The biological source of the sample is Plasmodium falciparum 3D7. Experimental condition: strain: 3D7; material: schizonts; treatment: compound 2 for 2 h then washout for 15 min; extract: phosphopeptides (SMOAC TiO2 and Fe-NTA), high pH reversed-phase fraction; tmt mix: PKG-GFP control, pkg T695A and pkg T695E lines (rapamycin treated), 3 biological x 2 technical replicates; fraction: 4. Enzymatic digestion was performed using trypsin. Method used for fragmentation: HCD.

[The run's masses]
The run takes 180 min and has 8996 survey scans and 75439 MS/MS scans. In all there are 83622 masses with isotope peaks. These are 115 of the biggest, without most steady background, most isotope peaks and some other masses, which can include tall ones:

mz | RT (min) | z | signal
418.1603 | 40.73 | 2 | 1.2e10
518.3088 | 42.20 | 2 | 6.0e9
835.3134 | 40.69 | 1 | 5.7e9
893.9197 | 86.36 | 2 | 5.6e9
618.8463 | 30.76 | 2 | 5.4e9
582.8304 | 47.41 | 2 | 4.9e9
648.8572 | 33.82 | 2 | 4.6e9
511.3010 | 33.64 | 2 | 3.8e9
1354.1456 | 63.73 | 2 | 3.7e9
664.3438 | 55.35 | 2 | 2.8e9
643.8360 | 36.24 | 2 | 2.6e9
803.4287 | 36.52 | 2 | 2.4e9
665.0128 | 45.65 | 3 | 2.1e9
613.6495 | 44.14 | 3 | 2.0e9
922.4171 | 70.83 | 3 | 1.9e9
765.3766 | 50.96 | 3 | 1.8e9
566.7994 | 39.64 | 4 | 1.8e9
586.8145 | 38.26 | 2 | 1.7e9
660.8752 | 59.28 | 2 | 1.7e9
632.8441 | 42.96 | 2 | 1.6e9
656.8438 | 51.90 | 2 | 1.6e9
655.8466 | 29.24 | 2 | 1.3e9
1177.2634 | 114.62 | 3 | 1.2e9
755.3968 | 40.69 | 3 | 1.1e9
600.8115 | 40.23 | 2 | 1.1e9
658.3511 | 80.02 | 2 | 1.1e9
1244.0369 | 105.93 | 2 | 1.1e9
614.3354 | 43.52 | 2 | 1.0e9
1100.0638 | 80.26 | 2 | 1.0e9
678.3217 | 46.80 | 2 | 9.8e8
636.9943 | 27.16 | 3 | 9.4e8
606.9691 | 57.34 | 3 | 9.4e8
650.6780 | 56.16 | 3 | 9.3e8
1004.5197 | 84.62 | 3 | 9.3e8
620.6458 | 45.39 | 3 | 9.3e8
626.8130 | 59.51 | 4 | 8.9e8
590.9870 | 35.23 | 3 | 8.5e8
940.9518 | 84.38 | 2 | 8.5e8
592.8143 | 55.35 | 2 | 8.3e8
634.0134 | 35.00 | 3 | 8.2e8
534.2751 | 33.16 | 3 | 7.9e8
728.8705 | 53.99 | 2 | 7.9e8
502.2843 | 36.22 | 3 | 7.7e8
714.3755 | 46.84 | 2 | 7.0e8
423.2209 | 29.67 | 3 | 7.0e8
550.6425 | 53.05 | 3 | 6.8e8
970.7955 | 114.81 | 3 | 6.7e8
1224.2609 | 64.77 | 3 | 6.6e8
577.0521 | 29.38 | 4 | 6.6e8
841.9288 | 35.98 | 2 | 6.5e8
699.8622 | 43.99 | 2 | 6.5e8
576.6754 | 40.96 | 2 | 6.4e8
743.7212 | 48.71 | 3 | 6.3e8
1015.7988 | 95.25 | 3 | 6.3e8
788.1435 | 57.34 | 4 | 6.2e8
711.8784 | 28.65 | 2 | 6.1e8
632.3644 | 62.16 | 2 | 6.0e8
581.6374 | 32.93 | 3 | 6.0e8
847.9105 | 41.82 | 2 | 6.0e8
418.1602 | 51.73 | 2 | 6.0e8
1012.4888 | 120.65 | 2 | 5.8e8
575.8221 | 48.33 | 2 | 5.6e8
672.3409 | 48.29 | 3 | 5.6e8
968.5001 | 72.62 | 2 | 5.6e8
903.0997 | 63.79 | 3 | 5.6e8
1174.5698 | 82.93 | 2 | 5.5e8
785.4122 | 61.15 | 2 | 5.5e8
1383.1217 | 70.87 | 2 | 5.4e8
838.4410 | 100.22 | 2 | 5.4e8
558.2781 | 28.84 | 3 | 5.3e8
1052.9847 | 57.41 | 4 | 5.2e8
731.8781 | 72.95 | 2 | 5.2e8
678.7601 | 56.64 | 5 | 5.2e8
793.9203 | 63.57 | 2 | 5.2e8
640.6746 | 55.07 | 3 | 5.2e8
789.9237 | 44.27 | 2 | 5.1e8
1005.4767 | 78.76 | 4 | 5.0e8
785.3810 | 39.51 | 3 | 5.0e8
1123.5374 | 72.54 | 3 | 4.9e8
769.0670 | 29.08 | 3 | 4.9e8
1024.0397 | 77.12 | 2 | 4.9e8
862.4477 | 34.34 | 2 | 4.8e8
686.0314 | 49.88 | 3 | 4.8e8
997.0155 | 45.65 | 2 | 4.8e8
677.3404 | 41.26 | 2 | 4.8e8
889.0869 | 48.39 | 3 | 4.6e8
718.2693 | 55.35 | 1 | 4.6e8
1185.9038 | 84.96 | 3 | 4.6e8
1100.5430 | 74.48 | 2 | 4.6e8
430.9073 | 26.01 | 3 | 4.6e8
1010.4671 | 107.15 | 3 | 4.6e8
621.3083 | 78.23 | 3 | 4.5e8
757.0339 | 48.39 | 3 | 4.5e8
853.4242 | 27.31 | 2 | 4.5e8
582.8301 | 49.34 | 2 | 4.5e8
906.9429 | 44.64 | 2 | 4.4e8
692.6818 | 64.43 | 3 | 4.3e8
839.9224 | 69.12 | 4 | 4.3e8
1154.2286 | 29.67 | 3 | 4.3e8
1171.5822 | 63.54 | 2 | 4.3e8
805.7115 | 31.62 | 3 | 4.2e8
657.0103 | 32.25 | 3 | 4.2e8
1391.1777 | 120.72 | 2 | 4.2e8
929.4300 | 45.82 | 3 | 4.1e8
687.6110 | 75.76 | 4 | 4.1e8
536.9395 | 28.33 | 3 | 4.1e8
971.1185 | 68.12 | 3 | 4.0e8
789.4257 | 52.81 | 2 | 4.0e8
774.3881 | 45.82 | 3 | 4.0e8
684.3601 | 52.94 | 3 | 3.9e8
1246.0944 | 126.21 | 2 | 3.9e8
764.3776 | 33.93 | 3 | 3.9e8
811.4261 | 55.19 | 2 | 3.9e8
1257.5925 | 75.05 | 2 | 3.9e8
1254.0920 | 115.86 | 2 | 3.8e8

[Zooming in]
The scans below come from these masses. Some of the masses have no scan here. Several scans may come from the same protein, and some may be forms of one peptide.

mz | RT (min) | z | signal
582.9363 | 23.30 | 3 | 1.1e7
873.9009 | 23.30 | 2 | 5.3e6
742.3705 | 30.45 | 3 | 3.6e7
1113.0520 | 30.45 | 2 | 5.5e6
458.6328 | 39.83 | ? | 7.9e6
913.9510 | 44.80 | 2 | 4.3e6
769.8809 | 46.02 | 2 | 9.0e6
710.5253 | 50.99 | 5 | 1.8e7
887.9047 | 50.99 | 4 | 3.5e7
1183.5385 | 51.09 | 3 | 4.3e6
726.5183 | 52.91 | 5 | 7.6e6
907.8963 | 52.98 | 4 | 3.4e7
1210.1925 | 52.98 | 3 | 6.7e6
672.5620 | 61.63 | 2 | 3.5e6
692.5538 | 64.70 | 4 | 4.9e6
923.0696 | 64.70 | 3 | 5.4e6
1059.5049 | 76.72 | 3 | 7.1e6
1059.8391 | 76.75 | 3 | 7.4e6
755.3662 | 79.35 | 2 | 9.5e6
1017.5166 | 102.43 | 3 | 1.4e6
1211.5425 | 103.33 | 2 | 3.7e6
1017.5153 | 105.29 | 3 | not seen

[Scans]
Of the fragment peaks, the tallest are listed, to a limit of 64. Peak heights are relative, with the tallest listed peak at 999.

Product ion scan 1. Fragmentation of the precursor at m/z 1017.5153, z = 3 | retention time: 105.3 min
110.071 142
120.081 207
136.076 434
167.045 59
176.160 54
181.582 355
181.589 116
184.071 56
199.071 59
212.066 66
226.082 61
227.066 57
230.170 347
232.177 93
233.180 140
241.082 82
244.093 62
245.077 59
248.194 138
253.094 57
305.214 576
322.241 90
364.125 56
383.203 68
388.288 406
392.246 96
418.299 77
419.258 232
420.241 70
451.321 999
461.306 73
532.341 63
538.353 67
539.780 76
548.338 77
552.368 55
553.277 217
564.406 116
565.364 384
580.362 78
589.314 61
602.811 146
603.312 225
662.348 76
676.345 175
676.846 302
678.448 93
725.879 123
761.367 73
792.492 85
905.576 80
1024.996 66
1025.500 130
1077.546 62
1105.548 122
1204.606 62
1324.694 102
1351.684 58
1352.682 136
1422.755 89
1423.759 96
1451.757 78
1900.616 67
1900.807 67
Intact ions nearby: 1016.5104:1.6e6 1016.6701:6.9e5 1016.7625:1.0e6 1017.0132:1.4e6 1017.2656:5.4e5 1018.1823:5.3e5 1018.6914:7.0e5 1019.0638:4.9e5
Best match: (tmtpro)-RQEEEEVFVIS(ph)ENGDLNLNK(tmtpro) - 90%
Peak identities:
120.081  immonium F
305.214  tag ion
451.321  y1
548.338  y2-NH3
553.277  b6++
565.364  y2
602.811  b7++
676.345  b8++
678.448  y3
725.879  b9++
792.492  y4
905.576  y5
1077.546  a6
1105.548  b6
1204.606  b7
1351.684  b8

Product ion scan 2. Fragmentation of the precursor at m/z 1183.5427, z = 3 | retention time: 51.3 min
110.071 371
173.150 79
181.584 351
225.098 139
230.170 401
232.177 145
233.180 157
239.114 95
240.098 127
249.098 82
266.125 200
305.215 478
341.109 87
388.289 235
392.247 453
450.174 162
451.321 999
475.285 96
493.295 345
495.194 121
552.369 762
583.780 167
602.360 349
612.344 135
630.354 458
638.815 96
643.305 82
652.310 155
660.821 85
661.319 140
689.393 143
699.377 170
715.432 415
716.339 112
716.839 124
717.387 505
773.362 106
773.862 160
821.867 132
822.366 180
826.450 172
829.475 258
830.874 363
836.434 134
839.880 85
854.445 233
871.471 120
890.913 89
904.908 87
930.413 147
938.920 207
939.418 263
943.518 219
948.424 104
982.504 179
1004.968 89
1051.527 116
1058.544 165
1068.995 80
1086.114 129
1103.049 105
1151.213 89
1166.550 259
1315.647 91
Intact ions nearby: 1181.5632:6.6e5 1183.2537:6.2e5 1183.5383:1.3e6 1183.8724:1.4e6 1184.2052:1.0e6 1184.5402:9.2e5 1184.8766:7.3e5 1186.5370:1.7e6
Best match: (tmtpro)-STHSHQS(ph)DHQNDFSLQQEDNNYTK(tmtpro) - 99%
Peak identities:
110.071  immonium H
225.098  internal HS
239.114  internal TH
266.125  internal HQ
305.215  tag ion
392.247  b1
451.321  y1
475.285  b2-H2O
493.295  b2
495.194  internal DHQN
552.369  y2
583.780  b8-H3PO4++
602.360  a3
612.344  b3-H2O
630.354  b3
652.310  b9-H3PO4++
689.393  a4
699.377  b4-H2O
715.432  y3
716.339  b10-H3PO4++
716.839  b10-H3PO4++ isotope
717.387  b4
773.362  b11-H3PO4++
773.862  b11-H3PO4++ isotope
826.450  a5
829.475  y4
830.874  b12-H3PO4++
836.434  b5-H2O
854.445  b5
943.518  y5
982.504  b6
1051.527  b7-H3PO4
1058.544  y6
1166.550  b8-H3PO4
1315.647  y8

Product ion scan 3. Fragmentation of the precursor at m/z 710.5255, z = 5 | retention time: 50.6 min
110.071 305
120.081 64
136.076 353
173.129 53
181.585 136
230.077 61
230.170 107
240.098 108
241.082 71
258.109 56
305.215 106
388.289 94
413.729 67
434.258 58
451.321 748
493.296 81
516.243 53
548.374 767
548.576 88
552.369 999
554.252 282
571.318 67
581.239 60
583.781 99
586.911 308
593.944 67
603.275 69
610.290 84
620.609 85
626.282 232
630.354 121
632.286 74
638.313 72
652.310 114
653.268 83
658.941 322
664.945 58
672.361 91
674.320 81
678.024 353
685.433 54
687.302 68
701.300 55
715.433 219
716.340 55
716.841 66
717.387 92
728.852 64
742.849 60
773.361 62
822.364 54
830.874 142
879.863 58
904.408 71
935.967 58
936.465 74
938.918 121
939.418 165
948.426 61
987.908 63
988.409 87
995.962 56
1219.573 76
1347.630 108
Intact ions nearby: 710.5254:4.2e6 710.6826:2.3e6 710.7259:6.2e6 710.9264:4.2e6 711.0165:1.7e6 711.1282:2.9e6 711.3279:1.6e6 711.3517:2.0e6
The same neutral mass as scan 2, in a different charge state. Shared peaks include scan 2's b2, b3, b4, y1, y2 and y3.
Best match: (tmtpro)-STHSHQS(ph)DHQNDFSLQQEDNNYTK(tmtpro) - 85%; alternatively (tmtpro)-STHS(ph)HQSDHQNDFSLQQEDNNYTK(tmtpro) - 15%
Peak identities under the best match:
110.071  immonium H
120.081  immonium F
136.076  immonium Y
230.077  internal ND
240.098  internal QE-H2O
258.109  internal QE
305.215  tag ion
451.321  y1
493.296  b2
552.369  y2
583.781  b8-H3PO4++
586.911  b12+++
630.354  b3
652.310  b9-H3PO4++
664.945  b14+++
701.300  b9++
715.433  y3
716.340  b10-H3PO4++
716.841  b10-H3PO4++ isotope
717.387  b4
773.361  b11-H3PO4++
830.874  b12-H3PO4++
879.863  b12++
904.408  b13-H3PO4++
987.908  b14-H2O++
988.409  b14-NH3++

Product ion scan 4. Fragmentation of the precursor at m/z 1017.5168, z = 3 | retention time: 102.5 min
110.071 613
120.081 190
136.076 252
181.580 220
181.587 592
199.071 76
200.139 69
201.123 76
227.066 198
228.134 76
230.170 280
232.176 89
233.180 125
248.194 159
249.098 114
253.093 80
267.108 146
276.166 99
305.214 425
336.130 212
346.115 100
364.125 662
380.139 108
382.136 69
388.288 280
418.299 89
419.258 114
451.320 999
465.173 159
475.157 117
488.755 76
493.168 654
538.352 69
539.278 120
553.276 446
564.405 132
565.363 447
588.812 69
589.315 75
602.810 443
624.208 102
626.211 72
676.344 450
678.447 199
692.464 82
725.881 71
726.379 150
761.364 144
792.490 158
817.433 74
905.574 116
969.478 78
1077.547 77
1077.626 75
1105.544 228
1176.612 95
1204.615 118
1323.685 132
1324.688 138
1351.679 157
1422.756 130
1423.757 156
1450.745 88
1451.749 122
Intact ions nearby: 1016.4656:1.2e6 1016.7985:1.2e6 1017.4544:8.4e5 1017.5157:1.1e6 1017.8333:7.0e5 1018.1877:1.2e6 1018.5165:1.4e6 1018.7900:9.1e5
The same precursor as scan 1, but 3 min earlier. Recurring here: scan 1's b8, b8++, b9++, y1, y2, y3, y4 and y5.
Best match: (tmtpro)-RQEEEEVFVIS(ph)ENGDLNLNK(tmtpro) - 99%
Peak identities:
120.081  immonium F
305.214  tag ion
451.320  y1
488.755  b5++
553.276  b6++
565.363  y2
602.810  b7++
676.344  b8++
678.447  y3
725.881  b9++
792.490  y4
905.574  y5
1077.547  a6
1077.626  y7
1105.544  b6
1176.612  a7
1204.615  b7
1323.685  a8
1324.688  a8 isotope
1351.679  b8
1422.756  a9
1423.757  a9 isotope
1450.745  b9
1451.749  b9 isotope

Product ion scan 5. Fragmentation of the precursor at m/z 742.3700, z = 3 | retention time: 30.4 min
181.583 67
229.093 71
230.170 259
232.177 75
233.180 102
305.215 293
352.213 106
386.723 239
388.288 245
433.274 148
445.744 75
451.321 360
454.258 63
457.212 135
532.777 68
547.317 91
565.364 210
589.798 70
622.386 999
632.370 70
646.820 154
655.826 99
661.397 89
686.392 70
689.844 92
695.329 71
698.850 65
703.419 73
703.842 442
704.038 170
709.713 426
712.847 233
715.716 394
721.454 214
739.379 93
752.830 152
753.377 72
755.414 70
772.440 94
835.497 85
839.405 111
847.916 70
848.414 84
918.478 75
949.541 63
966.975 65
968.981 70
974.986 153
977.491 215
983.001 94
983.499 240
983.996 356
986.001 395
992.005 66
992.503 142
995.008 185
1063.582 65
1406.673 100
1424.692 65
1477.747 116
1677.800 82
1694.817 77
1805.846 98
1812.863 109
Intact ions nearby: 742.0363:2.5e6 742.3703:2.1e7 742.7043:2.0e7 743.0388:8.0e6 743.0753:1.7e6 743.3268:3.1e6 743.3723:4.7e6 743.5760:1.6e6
Best match: (tmtpro)-QNRS(ph)YENNNVGNK(tmtpro) - 99%
Peak identities:
229.093  internal NN
305.215  tag ion
352.213  b3++
386.723  b4-H3PO4++
433.274  b1
451.321  y1
532.777  b6-H3PO4++
547.317  b2
565.364  y2
589.798  b7-H3PO4++
622.386  y3
646.820  b8-H3PO4++
686.392  b3-NH3
703.419  b3
703.842  b9-H3PO4++
709.713  precursor-H3PO4+++
721.454  y4
752.830  b9++
753.377  b10-H3PO4++
772.440  b4-H3PO4
835.497  y5
949.541  y6
1063.582  y7
1406.673  b9-H3PO4

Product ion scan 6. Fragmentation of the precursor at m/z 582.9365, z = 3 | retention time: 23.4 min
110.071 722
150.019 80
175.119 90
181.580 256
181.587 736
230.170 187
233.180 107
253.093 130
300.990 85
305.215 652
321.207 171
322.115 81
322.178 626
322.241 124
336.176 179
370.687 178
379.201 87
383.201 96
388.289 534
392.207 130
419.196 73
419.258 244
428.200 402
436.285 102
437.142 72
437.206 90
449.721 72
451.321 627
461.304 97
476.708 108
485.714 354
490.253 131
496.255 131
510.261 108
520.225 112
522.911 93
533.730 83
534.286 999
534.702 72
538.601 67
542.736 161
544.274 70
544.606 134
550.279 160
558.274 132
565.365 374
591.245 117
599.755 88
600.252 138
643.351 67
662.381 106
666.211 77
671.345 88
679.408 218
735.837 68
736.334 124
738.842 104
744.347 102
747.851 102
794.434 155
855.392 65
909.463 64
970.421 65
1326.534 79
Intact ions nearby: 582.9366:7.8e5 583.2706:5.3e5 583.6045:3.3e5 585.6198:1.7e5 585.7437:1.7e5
Best match: (tmtpro)-NDHS(ph)DDNNK(tmtpro) - 99%
Peak identities:
110.071  immonium H
253.093  internal DH
305.215  tag ion
336.176  b3++
370.687  b4-H3PO4++
419.258  b1
428.200  b5-H3PO4++
451.321  y1
485.714  b6-H3PO4++
534.286  b2
534.702  b6++
542.736  b7-H3PO4++
550.279  precursor-H3PO4+++
558.274  y7-H3PO4++
565.365  y2
599.755  b8-H3PO4++
643.351  a3
662.381  y3-NH3
671.345  b3
679.408  y3
794.434  y4
855.392  b5-H3PO4
909.463  y5
970.421  b6-H3PO4

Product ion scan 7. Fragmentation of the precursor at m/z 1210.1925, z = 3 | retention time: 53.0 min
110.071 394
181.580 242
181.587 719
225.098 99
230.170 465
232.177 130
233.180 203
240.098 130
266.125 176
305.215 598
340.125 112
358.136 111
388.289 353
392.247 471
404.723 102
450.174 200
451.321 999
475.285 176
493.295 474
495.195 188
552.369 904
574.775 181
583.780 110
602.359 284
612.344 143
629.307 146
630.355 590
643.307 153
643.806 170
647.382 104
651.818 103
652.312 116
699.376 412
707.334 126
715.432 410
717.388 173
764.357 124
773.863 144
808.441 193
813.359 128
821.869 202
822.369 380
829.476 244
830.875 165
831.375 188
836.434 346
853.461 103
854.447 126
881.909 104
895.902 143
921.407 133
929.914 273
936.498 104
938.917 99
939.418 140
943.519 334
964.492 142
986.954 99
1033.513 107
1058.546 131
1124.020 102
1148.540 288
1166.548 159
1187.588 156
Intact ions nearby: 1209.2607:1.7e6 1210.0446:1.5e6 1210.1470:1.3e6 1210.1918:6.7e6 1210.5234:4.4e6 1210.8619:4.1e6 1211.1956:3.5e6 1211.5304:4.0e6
Against scan 2, this peptide measures about 79.95 Da heavier. Recurring here: that scan's b4, b5, y1, y2, y3, y4, y5 and y6.
Best match: (tmtpro)-STHSHQS(ph)DHQNDFS(ph)LQQEDNNYTK(tmtpro) - 95%
Peak identities:
110.071  immonium H
225.098  internal HS
266.125  internal HQ
305.215  tag ion
358.136  internal QND
392.247  b1
451.321  y1
475.285  b2-H2O
493.295  b2
495.195  internal DHQN
552.369  y2
583.780  b8-H3PO4++
602.359  a3
612.344  b3-H2O
630.355  b3
652.312  b9-H3PO4++
699.376  b4-H2O
715.432  y3
717.388  b4
829.476  y4
830.875  b12-H3PO4++
831.375  b12-H3PO4++ isotope
836.434  b5-H2O
854.447  b5
943.519  y5
964.492  b6-H2O
1058.546  y6
1166.548  b8-H3PO4
1187.588  y7

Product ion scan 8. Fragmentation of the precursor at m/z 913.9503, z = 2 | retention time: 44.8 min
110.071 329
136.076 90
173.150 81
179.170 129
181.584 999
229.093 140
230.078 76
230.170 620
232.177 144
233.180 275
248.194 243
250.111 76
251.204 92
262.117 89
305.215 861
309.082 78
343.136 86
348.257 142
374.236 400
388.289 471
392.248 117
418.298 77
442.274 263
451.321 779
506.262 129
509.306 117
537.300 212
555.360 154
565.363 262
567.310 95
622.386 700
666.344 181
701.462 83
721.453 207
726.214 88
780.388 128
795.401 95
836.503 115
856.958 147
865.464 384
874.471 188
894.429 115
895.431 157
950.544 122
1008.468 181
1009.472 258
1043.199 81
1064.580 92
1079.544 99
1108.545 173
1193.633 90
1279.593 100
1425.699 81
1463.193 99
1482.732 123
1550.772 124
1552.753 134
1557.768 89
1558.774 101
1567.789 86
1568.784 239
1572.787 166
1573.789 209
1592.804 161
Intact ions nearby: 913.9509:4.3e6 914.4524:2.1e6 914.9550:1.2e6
Compared with scan 5, the neutral mass is about 398.20 Da lighter. The peaks in common include scan 5's y1, y2, y3 and y4.
Best match: (tmtpro)-S(ph)YENNNVGNK(tmtpro) - 80%
Peak identities:
136.076  immonium Y
305.215  tag ion
343.136  internal NNN
451.321  y1
537.300  b2-H3PO4
565.363  y2
622.386  y3
666.344  b3-H3PO4
721.453  y4
780.388  b4-H3PO4
894.429  b5-H3PO4
1008.468  b6-H3PO4

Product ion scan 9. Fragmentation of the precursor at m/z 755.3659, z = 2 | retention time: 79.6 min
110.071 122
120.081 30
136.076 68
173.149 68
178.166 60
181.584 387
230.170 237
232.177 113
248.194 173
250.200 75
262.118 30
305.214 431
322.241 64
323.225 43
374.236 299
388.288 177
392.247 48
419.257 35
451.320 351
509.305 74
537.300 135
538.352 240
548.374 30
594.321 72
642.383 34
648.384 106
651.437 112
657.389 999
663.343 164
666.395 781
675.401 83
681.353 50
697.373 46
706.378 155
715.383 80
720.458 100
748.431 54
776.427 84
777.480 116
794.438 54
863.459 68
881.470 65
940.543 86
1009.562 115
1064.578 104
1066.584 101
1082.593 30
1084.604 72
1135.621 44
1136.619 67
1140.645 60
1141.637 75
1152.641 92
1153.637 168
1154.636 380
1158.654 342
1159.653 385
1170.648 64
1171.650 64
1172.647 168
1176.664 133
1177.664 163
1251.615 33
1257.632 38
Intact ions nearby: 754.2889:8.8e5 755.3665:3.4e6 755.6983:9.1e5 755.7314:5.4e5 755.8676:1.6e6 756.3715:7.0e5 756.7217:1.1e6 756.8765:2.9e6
Best match: (tmtpro)-S(ph)YGS(ph)LSK(tmtpro) - 90%; alternatively (tmtpro)-S(ph)YGSLS(ph)K(tmtpro) - 5%
Peak identities under the best match:
136.076  immonium Y
305.214  tag ion
451.320  y1
537.300  b2-H3PO4
538.352  y2
594.321  b3-H3PO4
651.437  y3
706.378  precursor-H3PO4++
720.458  y4-H3PO4
777.480  y5-H3PO4
940.543  y6-H3PO4

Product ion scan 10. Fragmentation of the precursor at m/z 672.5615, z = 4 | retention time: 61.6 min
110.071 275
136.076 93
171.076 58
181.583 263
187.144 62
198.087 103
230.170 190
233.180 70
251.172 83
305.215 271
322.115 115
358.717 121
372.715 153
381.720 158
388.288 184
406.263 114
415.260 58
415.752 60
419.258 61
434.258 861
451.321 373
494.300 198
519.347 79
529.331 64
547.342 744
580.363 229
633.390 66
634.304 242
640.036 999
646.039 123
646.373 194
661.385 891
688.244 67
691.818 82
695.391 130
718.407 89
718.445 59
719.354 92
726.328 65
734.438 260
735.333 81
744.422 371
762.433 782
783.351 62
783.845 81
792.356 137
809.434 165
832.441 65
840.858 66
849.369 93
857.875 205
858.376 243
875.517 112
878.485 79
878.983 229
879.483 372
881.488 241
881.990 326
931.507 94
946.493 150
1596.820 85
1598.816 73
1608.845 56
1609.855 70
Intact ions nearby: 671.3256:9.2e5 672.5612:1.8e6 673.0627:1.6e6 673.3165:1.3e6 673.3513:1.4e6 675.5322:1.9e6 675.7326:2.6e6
Best match: (tmtpro)-EINTIMNSDHS(ph)DHNDEK(tmtpro) - 98%
Peak identities:
110.071  immonium H
305.215  tag ion
406.263  a1
434.258  b1
451.321  y1
519.347  a2
529.331  b2-H2O
547.342  b2
580.363  y2
633.390  a3
634.304  y8-H3PO4++
661.385  b3
691.818  y9-H3PO4++
695.391  y3
734.438  a4
735.333  y10-H3PO4++
744.422  b4-H2O
762.433  b4
792.356  y11-H3PO4++
809.434  y4
857.875  y12-H3PO4++
858.376  y12-H3PO4++ isotope
875.517  b5
946.493  y5

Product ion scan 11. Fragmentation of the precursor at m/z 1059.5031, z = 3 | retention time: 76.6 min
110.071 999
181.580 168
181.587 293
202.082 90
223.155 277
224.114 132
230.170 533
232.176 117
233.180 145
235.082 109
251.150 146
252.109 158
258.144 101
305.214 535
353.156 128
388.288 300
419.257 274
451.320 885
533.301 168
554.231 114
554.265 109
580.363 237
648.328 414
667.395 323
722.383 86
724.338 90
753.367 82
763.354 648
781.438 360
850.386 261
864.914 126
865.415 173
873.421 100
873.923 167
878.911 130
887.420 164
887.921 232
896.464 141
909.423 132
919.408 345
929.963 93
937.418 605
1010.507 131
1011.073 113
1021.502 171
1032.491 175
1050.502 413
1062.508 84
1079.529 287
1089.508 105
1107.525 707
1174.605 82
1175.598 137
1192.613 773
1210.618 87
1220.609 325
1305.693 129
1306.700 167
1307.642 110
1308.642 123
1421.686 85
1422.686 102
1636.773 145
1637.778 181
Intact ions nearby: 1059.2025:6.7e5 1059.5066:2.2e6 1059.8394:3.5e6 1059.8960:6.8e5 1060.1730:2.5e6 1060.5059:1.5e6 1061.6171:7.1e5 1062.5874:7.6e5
Best match: (tmtpro)-NNDDSSIGLSNTNHILS(ph)NDNSEK(tmtpro) - 99%
Peak identities:
110.071  immonium H
202.082  internal SN
223.155  internal HI-CO
224.114  internal NH-CO
251.150  internal HI
252.109  internal NH
258.144  internal SIG
305.214  tag ion
353.156  internal TNH
419.257  b1
451.320  y1
533.301  b2
580.363  y2
648.328  b3
667.395  y3
763.354  b4
781.438  y4
850.386  b5
878.911  b14-NH3++
887.420  b14++
887.921  b14++ isotope
896.464  y5
909.423  a6
919.408  b6-H2O
929.963  y14-H3PO4++
937.418  b6
1010.507  y6
1032.491  b7-H2O
1050.502  b7
1079.529  y7-H3PO4
1089.508  b8-H2O
1107.525  b8
1192.613  y8-H3PO4
1220.609  b9
1305.693  y9-H3PO4
1306.700  y9-H3PO4 isotope
1307.642  b10
1308.642  b10 isotope
1421.686  b11
1422.686  b11 isotope
1636.773  b13
1637.778  b13 isotope

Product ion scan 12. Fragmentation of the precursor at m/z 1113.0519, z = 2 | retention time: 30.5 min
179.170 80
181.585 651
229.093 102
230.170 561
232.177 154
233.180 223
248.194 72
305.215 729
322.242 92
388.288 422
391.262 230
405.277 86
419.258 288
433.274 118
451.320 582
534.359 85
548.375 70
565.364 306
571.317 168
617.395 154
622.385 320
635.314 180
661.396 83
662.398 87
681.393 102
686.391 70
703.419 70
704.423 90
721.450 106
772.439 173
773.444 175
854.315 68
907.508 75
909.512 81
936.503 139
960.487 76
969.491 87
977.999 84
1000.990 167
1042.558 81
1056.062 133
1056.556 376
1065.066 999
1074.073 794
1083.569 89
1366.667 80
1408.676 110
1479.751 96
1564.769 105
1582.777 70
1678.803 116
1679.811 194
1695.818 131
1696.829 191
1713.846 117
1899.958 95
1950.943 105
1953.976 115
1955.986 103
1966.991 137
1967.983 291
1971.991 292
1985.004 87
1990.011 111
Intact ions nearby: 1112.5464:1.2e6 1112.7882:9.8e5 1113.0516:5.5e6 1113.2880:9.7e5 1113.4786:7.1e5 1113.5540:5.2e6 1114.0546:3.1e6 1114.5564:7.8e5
The same neutral mass as scan 5, at another charge and at about the same time. The peaks in common include that scan's b1, b3, y1, y2, y3 and y4.
Best match: (tmtpro)-QNRS(ph)YENNNVGNK(tmtpro) - 98%
Peak identities:
305.215  tag ion
405.277  a1
433.274  b1
451.320  y1
565.364  y2
622.385  y3
686.391  b3-NH3
703.419  b3
704.423  y4-NH3
721.450  y4
772.439  b4-H3PO4
773.444  b4-H3PO4 isotope
1678.803  y11
1679.811  y11 isotope

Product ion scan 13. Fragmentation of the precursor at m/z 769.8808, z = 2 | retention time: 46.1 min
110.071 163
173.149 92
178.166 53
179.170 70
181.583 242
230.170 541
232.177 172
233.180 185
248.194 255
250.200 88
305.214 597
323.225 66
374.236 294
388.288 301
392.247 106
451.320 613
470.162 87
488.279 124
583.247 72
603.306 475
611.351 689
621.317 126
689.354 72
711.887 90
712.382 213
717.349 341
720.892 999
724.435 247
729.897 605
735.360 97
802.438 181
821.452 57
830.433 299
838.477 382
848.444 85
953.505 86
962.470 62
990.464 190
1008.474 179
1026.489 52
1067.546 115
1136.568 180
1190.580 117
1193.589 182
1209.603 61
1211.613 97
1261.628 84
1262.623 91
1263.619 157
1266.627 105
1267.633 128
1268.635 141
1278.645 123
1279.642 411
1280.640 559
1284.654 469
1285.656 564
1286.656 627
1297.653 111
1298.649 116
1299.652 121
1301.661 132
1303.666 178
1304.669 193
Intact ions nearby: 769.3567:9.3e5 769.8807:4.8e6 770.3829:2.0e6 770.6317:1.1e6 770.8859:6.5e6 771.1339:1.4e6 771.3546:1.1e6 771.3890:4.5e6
Best match: (tmtpro)-S(ph)NDNLC(cam)K(tmtpro) - 99%
Peak identities:
305.214  tag ion
451.320  y1
488.279  b2-H3PO4
603.306  b3-H3PO4
611.351  y2
717.349  b4-H3PO4
720.892  precursor-H3PO4++
724.435  y3
821.452  y4-NH3
830.433  b5-H3PO4
838.477  y4
953.505  y5
990.464  b6-H3PO4
1067.546  y6

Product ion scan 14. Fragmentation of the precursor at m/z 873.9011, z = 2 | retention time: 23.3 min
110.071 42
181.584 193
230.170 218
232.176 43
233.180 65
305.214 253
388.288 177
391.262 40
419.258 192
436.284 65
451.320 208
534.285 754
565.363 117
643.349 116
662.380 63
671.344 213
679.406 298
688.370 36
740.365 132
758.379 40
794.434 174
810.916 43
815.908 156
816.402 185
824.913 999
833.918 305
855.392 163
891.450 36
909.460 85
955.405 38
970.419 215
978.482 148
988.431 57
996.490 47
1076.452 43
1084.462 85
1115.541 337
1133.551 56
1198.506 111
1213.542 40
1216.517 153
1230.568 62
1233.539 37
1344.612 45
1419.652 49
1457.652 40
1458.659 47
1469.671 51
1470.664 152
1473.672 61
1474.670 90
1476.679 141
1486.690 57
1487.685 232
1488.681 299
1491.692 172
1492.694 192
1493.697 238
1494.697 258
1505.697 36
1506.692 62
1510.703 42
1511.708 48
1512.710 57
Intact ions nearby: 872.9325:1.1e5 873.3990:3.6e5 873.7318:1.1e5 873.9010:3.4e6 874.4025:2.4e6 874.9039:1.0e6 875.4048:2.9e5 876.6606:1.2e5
The same neutral mass as scan 6, in a different charge state and at about the same time. Shared peaks include that scan's b1, b2, b3, y1, y2, y3, y4 and y5.
Best match: (tmtpro)-NDHS(ph)DDNNK(tmtpro) - 99%
Peak identities:
110.071  immonium H
305.214  tag ion
391.262  a1
419.258  b1
451.320  y1
534.285  b2
565.363  y2
643.349  a3
662.380  y3-NH3
671.344  b3
679.406  y3
740.365  b4-H3PO4
794.434  y4
824.913  precursor-H3PO4++
855.392  b5-H3PO4
891.450  y5-H2O
909.460  y5
970.419  b6-H3PO4
978.482  y6-H3PO4
1076.452  y6
1084.462  b7-H3PO4
1115.541  y7-H3PO4
1198.506  b8-H3PO4
1230.568  y8-H3PO4

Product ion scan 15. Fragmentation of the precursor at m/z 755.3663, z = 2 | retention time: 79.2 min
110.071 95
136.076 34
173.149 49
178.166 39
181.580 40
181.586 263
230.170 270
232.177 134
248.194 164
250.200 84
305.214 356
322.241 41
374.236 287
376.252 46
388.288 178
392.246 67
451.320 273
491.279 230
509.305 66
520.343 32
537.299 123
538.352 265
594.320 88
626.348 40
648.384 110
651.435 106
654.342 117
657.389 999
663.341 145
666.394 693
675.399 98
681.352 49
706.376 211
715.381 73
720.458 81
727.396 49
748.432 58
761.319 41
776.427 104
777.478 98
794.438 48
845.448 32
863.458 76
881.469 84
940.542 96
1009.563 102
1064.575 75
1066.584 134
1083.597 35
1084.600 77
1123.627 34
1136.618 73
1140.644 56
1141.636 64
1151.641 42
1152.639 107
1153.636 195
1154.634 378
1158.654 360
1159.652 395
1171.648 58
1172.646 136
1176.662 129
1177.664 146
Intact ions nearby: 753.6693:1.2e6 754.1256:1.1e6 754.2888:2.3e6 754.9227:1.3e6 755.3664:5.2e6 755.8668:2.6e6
The same precursor as scan 9 and at about the same time. The peaks in common include scan 9's y1, y2 and y3.
Best match: (tmtpro)-S(ph)YGS(ph)LSK(tmtpro) - 95%
Peak identities:
136.076  immonium Y
305.214  tag ion
451.320  y1
520.343  y2-H2O
537.299  b2-H3PO4
538.352  y2
594.320  b3-H3PO4
651.435  y3
706.376  precursor-H3PO4++
720.458  y4-H3PO4
761.319  b4-H3PO4
777.478  y5-H3PO4
940.542  y6-H3PO4

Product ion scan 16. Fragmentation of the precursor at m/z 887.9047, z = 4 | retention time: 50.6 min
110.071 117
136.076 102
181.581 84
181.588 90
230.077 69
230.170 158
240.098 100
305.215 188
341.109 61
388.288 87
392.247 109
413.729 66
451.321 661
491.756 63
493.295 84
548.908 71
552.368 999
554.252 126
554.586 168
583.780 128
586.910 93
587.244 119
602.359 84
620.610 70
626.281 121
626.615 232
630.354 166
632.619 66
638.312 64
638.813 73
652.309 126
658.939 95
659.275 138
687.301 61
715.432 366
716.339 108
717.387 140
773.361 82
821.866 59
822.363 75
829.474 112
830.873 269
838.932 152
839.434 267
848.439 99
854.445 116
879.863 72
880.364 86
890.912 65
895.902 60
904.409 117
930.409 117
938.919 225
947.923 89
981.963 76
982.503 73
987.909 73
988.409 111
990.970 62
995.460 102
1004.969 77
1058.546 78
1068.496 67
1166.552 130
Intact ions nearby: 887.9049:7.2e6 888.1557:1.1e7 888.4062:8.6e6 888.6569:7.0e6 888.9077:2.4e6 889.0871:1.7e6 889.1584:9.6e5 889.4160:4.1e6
Same neutral mass as scan 3, in a different charge state and at about the same time. Recurring here: scan 3's b2, b3, b4, b12++, b12+++, y1, y2 and y3.
Best match: (tmtpro)-STHSHQS(ph)DHQNDFSLQQEDNNYTK(tmtpro) - 99%
Peak identities:
110.071  immonium H
136.076  immonium Y
230.077  internal ND
305.215  tag ion
392.247  b1
451.321  y1
491.756  b6++
493.295  b2
552.368  y2
583.780  b8-H3PO4++
586.910  b12+++
587.244  b12+++ isotope
602.359  a3
630.354  b3
652.309  b9-H3PO4++
715.432  y3
716.339  b10-H3PO4++
717.387  b4
773.361  b11-H3PO4++
829.474  y4
830.873  b12-H3PO4++
854.445  b5
879.863  b12++
880.364  b12++ isotope
904.409  b13-H3PO4++
947.923  b14-H3PO4++
982.503  b6
987.909  b14-H2O++
988.409  b14-NH3++
1058.546  y6
1068.496  b16-H3PO4++
1166.552  b8-H3PO4

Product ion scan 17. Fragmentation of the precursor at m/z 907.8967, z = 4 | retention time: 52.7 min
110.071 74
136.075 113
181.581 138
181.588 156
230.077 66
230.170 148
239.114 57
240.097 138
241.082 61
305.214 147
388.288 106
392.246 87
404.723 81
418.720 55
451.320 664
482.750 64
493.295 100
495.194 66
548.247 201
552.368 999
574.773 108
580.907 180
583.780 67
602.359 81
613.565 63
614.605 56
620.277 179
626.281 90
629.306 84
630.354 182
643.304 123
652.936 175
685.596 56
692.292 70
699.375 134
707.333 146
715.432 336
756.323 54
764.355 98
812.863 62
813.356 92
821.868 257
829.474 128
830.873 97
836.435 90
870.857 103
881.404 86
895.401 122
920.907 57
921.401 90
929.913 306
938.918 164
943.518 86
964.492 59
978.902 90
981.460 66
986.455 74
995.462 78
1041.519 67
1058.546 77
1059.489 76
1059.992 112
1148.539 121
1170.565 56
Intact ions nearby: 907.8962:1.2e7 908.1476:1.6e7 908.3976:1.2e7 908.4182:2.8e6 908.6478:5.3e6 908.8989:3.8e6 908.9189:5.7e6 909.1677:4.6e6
The same neutral mass as scan 7, in a different charge state and at about the same time. A modification may sit on another residue here, which would move the fragments between the two sites. The peaks in common include that scan's b2, b3, y1, y2, y3, y4, y5 and y6.
Best match: (tmtpro)-STHS(ph)HQS(ph)DHQNDFSLQQEDNNYTK(tmtpro) - 95%
Peak identities:
110.071  immonium H
136.075  immonium Y
230.077  internal ND
239.114  internal TH
305.214  tag ion
392.246  b1
418.720  b5-H3PO4++
451.320  y1
482.750  b6-H3PO4++
493.295  b2
495.194  internal DHQN
552.368  y2
602.359  a3
613.565  b12+++
630.354  b3
692.292  b9-H3PO4++
699.375  b4-H3PO4
715.432  y3
756.323  b10-H3PO4++
829.474  y4
836.435  b5-H3PO4
870.857  b12-H3PO4++
943.518  y5
964.492  b6-H3PO4
1041.519  y6-NH3
1058.546  y6
1170.565  y7-NH3

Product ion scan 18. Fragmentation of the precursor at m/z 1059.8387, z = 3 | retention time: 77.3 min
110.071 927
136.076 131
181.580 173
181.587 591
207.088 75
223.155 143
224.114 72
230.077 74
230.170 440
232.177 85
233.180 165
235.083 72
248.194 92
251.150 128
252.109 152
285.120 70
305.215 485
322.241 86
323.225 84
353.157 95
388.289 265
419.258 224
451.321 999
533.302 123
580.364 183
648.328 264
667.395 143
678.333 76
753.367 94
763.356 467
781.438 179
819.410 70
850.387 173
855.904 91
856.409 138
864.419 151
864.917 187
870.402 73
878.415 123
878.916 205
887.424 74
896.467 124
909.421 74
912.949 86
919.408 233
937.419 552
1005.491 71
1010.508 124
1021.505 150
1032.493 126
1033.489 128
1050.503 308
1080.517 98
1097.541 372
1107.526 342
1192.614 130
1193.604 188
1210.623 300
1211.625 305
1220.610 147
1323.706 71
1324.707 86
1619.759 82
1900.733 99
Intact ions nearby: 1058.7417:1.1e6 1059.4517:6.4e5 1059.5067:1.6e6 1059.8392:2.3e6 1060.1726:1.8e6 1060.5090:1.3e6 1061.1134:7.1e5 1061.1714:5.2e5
Best match: (tmtpro)-NNDDSSIGLS(ph)NTNHILSNDNSEK(tmtpro) isolated at M+1 - 80%; alternatively (tmtpro)-NNDDSSIGLSN(deam)T(ph)NHILSNDNSEK(tmtpro) - 10%; alternatively (tmtpro)-NNDDSSIGLSNT(ph)NHILSNDNSEK(tmtpro) isolated at M+1 - 10%
Peak identities under the best match:
110.071  immonium H
223.155  internal HI-CO
224.114  internal NH-CO
230.077  internal ND
251.150  internal HI
252.109  internal NH
305.215  tag ion
353.157  internal TNH
419.258  b1
451.321  y1
533.302  b2
580.364  y2
648.328  b3
667.395  y3
763.356  b4
781.438  y4
850.387  b5
878.415  b14-H3PO4++
878.916  b14-H3PO4++ isotope
896.467  y5
909.421  a6
919.408  b6-H2O
937.419  b6
1010.508  y6
1032.493  b7-H2O
1033.489  b7-H2O isotope
1050.503  b7
1080.517  y7-NH3
1097.541  y7
1107.526  b8
1192.614  y8-H2O
1193.604  y8-NH3
1210.623  y8
1211.625  y8 isotope
1220.610  b9
1323.706  y9
1324.707  y9 isotope

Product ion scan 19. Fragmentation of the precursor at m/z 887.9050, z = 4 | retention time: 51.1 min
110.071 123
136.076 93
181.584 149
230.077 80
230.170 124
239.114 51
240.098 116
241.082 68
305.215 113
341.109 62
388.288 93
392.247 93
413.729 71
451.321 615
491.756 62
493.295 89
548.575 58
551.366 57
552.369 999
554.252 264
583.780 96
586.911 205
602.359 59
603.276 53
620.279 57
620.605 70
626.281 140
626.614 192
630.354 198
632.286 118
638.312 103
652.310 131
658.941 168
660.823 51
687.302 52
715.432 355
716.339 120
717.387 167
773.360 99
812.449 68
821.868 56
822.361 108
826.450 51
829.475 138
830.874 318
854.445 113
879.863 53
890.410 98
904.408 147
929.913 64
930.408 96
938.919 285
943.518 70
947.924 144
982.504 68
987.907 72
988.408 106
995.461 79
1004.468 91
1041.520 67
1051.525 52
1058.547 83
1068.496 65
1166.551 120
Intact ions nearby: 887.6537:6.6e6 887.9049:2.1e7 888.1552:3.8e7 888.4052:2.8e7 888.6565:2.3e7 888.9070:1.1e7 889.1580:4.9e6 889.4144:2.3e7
Same neutral mass as scan 3, at another charge. Shared peaks include scan 3's b2, b3, b4, b12++, b12+++, y1, y2 and y3.
Best match: (tmtpro)-STHSHQS(ph)DHQNDFSLQQEDNNYTK(tmtpro) - 99%
Peak identities:
110.071  immonium H
136.076  immonium Y
230.077  internal ND
239.114  internal TH
305.215  tag ion
392.247  b1
451.321  y1
491.756  b6++
493.295  b2
552.369  y2
583.780  b8-H3PO4++
586.911  b12+++
602.359  a3
630.354  b3
652.310  b9-H3PO4++
715.432  y3
716.339  b10-H3PO4++
717.387  b4
773.360  b11-H3PO4++
812.449  y4-NH3
826.450  a5
829.475  y4
830.874  b12-H3PO4++
854.445  b5
879.863  b12++
904.408  b13-H3PO4++
943.518  y5
947.924  b14-H3PO4++
982.504  b6
987.907  b14-H2O++
988.408  b14-NH3++
1004.468  b15-H3PO4++
1041.520  y6-NH3
1051.525  b7-H3PO4
1058.547  y6
1068.496  b16-H3PO4++
1166.551  b8-H3PO4

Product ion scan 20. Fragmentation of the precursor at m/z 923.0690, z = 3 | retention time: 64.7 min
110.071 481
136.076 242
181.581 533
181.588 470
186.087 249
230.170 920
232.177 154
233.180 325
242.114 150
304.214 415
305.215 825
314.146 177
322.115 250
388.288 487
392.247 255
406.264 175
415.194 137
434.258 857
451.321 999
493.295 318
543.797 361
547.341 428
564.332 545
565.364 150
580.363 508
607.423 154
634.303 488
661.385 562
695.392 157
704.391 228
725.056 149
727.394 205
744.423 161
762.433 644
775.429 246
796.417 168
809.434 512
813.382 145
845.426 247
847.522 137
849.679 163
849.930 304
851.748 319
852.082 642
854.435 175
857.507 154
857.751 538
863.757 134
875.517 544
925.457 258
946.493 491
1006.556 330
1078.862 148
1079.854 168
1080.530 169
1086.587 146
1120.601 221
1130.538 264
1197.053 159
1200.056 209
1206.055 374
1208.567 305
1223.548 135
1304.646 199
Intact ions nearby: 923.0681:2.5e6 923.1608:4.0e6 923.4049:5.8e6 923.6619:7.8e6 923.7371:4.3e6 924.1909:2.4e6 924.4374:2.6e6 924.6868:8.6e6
Compared with scan 10, the neutral mass is about 79.97 Da heavier. Shared peaks include scan 10's b3, b4, b5, y1, y2, y3, y4 and y5.
Best match: (tmtpro)-EINTIMNS(ph)DHS(ph)DHNDEK(tmtpro) - 99%
Peak identities:
110.071  immonium H
305.215  tag ion
406.264  a1
434.258  b1
451.321  y1
547.341  b2
580.363  y2
634.303  y8-H3PO4++
661.385  b3
695.392  y3
744.423  b4-H2O
762.433  b4
809.434  y4
847.522  a5
857.507  b5-H2O
875.517  b5
946.493  y5
1006.556  b6
1120.601  b7
1130.538  y7-H3PO4
1304.646  b9-H3PO4

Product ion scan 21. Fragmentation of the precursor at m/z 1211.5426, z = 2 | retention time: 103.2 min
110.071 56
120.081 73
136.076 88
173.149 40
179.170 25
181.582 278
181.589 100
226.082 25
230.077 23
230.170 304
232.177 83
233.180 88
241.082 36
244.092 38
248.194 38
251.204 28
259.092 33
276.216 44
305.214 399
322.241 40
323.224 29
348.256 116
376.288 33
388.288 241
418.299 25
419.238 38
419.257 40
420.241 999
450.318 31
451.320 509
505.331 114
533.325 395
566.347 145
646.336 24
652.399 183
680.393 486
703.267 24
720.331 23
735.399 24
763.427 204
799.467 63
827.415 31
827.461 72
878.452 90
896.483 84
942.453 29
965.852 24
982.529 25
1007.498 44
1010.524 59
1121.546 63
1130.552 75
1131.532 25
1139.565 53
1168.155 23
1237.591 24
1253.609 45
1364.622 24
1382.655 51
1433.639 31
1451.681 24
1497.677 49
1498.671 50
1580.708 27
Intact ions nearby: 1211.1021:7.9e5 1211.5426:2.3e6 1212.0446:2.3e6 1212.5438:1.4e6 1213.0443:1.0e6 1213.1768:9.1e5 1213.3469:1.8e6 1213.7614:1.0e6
Best match: (tmtpro)-DLFFS(ph)NENEDM(ox)NDK(tmtpro) - 99%
Peak identities:
120.081  immonium F
226.082  internal NE-H2O
230.077  internal ND
244.092  internal NE
305.214  tag ion
420.241  b1
451.320  y1
505.331  a2
533.325  b2
566.347  y2
652.399  a3
680.393  b3
763.427  y4-CH4SO
799.467  a4
827.461  b4
878.452  y5-CH4SO
896.483  b5-H3PO4
942.453  y5
1007.498  y6-CH4SO
1010.524  b6-H3PO4
1121.546  y7-CH4SO
1139.565  b7-H3PO4
1253.609  b8-H3PO4
1364.622  y9-CH4SO
1382.655  b9-H3PO4
1497.677  b10-H3PO4
1498.671  b10-H3PO4 isotope

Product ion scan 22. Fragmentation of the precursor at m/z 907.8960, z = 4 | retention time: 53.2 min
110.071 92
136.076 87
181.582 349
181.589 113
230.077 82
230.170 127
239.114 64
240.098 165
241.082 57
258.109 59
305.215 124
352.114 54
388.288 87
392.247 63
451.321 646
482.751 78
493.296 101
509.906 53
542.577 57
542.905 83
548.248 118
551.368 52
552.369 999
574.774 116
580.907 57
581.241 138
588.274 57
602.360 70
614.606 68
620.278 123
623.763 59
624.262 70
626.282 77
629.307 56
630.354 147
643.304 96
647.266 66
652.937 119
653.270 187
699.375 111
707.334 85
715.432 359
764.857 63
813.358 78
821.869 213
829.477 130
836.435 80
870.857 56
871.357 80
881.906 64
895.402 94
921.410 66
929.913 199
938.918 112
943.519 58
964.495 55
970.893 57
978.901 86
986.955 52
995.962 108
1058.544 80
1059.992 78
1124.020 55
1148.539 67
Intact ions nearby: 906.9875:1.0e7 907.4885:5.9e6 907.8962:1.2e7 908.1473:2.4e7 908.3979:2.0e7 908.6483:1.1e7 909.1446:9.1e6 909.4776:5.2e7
The same neutral mass as scan 7, in a different charge state and at about the same time. A modification may sit on another residue here, which would move the fragments between the two sites. Shared peaks include scan 7's b2, b3, y1, y2, y3, y4, y5 and y6.
Best match: (tmtpro)-STHS(ph)HQS(ph)DHQNDFSLQQEDNNYTK(tmtpro) - 99%
Peak identities:
110.071  immonium H
136.076  immonium Y
230.077  internal ND
239.114  internal TH
240.098  internal QE-H2O
258.109  internal QE
305.215  tag ion
392.247  b1
451.321  y1
482.751  b6-H3PO4++
493.296  b2
552.369  y2
602.360  a3
623.763  b8-H3PO4++
624.262  b8-H3PO4++ isotope
630.354  b3
699.375  b4-H3PO4
715.432  y3
829.477  y4
836.435  b5-H3PO4
870.857  b12-H3PO4++
871.357  b12-H3PO4++ isotope
943.519  y5
964.495  b6-H3PO4
1058.544  y6

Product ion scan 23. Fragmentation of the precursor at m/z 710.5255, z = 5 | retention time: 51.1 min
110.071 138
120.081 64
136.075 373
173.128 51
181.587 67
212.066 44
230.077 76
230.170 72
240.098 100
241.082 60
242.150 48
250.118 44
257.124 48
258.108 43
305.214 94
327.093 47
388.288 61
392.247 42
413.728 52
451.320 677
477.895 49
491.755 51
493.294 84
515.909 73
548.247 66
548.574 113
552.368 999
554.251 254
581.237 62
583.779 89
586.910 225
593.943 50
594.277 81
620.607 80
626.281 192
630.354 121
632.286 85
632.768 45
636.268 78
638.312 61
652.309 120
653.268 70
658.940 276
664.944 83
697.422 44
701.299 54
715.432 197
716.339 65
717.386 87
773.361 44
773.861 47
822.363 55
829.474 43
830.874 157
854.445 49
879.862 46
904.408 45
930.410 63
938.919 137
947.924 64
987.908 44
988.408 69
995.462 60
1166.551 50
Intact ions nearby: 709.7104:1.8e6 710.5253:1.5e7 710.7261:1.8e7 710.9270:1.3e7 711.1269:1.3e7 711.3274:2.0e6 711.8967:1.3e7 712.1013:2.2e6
The same precursor as scan 3 and at about the same time. Shared peaks include scan 3's b4, b9++, b12++, b12+++, b14+++, y1, y2 and y3.
Best match: (tmtpro)-STHSHQS(ph)DHQNDFSLQQEDNNYTK(tmtpro) - 99%
Peak identities:
110.071  immonium H
120.081  immonium F
136.075  immonium Y
230.077  internal ND
240.098  internal QE-H2O
242.150  internal LQ
257.124  internal QQ
258.108  internal QE
305.214  tag ion
392.247  b1
451.320  y1
491.755  b6++
493.294  b2
548.574  b11+++
552.368  y2
583.779  b8-H3PO4++
586.910  b12+++
630.354  b3
632.768  b8++
652.309  b9-H3PO4++
664.944  b14+++
697.422  y3-H2O
701.299  b9++
715.432  y3
716.339  b10-H3PO4++
717.386  b4
773.361  b11-H3PO4++
773.861  b11-H3PO4++ isotope
829.474  y4
830.874  b12-H3PO4++
854.445  b5
879.862  b12++
904.408  b13-H3PO4++
947.924  b14-H3PO4++
987.908  b14-H2O++
988.408  b14-NH3++
1166.551  b8-H3PO4

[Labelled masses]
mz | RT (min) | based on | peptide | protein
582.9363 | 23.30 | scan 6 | (tmtpro)-NDHS(ph)DDNNK(tmtpro) | acetate--CoA ligase (C6KTB4)
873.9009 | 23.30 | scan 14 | (tmtpro)-NDHS(ph)DDNNK(tmtpro) | acetate--CoA ligase (C6KTB4)
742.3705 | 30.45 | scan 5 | (tmtpro)-QNRS(ph)YENNNVGNK(tmtpro) | Uncharacterized protein (Q8ILQ6)
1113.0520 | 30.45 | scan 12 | (tmtpro)-QNRS(ph)YENNNVGNK(tmtpro) | Uncharacterized protein (Q8ILQ6)
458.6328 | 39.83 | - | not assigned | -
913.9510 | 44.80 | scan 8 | (tmtpro)-S(ph)YENNNVGNK(tmtpro) (uncertain) | Uncharacterized protein (Q8ILQ6), if the peptide is right
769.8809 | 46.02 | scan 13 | (tmtpro)-S(ph)NDNLC(cam)K(tmtpro) | Uncharacterized protein (Q8ILQ6)
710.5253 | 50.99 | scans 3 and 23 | (tmtpro)-STHSHQS(ph)DHQNDFSLQQEDNNYTK(tmtpro) | acetate--CoA ligase (C6KTB4)
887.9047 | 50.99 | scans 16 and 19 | (tmtpro)-STHSHQS(ph)DHQNDFSLQQEDNNYTK(tmtpro) | acetate--CoA ligase (C6KTB4)
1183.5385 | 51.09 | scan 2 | (tmtpro)-STHSHQS(ph)DHQNDFSLQQEDNNYTK(tmtpro) | acetate--CoA ligase (C6KTB4)
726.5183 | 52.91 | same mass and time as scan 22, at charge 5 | (tmtpro)-STHS(ph)HQS(ph)DHQNDFSLQQEDNNYTK(tmtpro) | acetate--CoA ligase (C6KTB4)
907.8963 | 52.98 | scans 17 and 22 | (tmtpro)-STHS(ph)HQS(ph)DHQNDFSLQQEDNNYTK(tmtpro) | acetate--CoA ligase (C6KTB4)
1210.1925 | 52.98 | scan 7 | (tmtpro)-STHSHQS(ph)DHQNDFS(ph)LQQEDNNYTK(tmtpro) | acetate--CoA ligase (C6KTB4)
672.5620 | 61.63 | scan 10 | (tmtpro)-EINTIMNSDHS(ph)DHNDEK(tmtpro) | Uncharacterized protein (Q8ILQ6)
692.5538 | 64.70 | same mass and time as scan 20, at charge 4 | (tmtpro)-EINTIMNS(ph)DHS(ph)DHNDEK(tmtpro) | Uncharacterized protein (Q8ILQ6)
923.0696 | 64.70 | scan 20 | (tmtpro)-EINTIMNS(ph)DHS(ph)DHNDEK(tmtpro) | Uncharacterized protein (Q8ILQ6)
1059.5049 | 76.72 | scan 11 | (tmtpro)-NNDDSSIGLSNTNHILS(ph)NDNSEK(tmtpro) | Uncharacterized protein (Q8ILQ6)
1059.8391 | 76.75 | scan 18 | (tmtpro)-NNDDSSIGLS(ph)NTNHILSNDNSEK(tmtpro) isolated at M+1 (modification uncertain) | Uncharacterized protein (Q8ILQ6)
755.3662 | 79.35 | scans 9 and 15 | (tmtpro)-S(ph)YGS(ph)LSK(tmtpro) | acetate--CoA ligase (C6KTB4)
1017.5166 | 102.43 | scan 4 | (tmtpro)-RQEEEEVFVIS(ph)ENGDLNLNK(tmtpro) | Uncharacterized protein (Q8ILQ6)
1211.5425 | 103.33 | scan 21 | (tmtpro)-DLFFS(ph)NENEDM(ox)NDK(tmtpro) | Uncharacterized protein (Q8ILQ6)
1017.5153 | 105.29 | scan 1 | (tmtpro)-RQEEEEVFVIS(ph)ENGDLNLNK(tmtpro) | Uncharacterized protein (Q8ILQ6)

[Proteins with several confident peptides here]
- Scans 1, 4, 5, 10, 11, 12, 13, 18, 20 and 21: 6 peptides of Uncharacterized protein (PF3D7_1419400, Q8ILQ6). These scans cover residues 293-306, 795-814, 1011-1023, 1230-1246, 1531-1537 and 1721-1743 of its 2201 residues. Scan 8 may belong here too.
- Scans 2, 3, 6, 7, 9, 14, 15, 16, 17, 19, 22 and 23: 3 peptides of acetate--CoA ligase (PF3D7_0627800, C6KTB4). These scans cover residues 6-12, 300-323 and 421-429 of its 997 residues.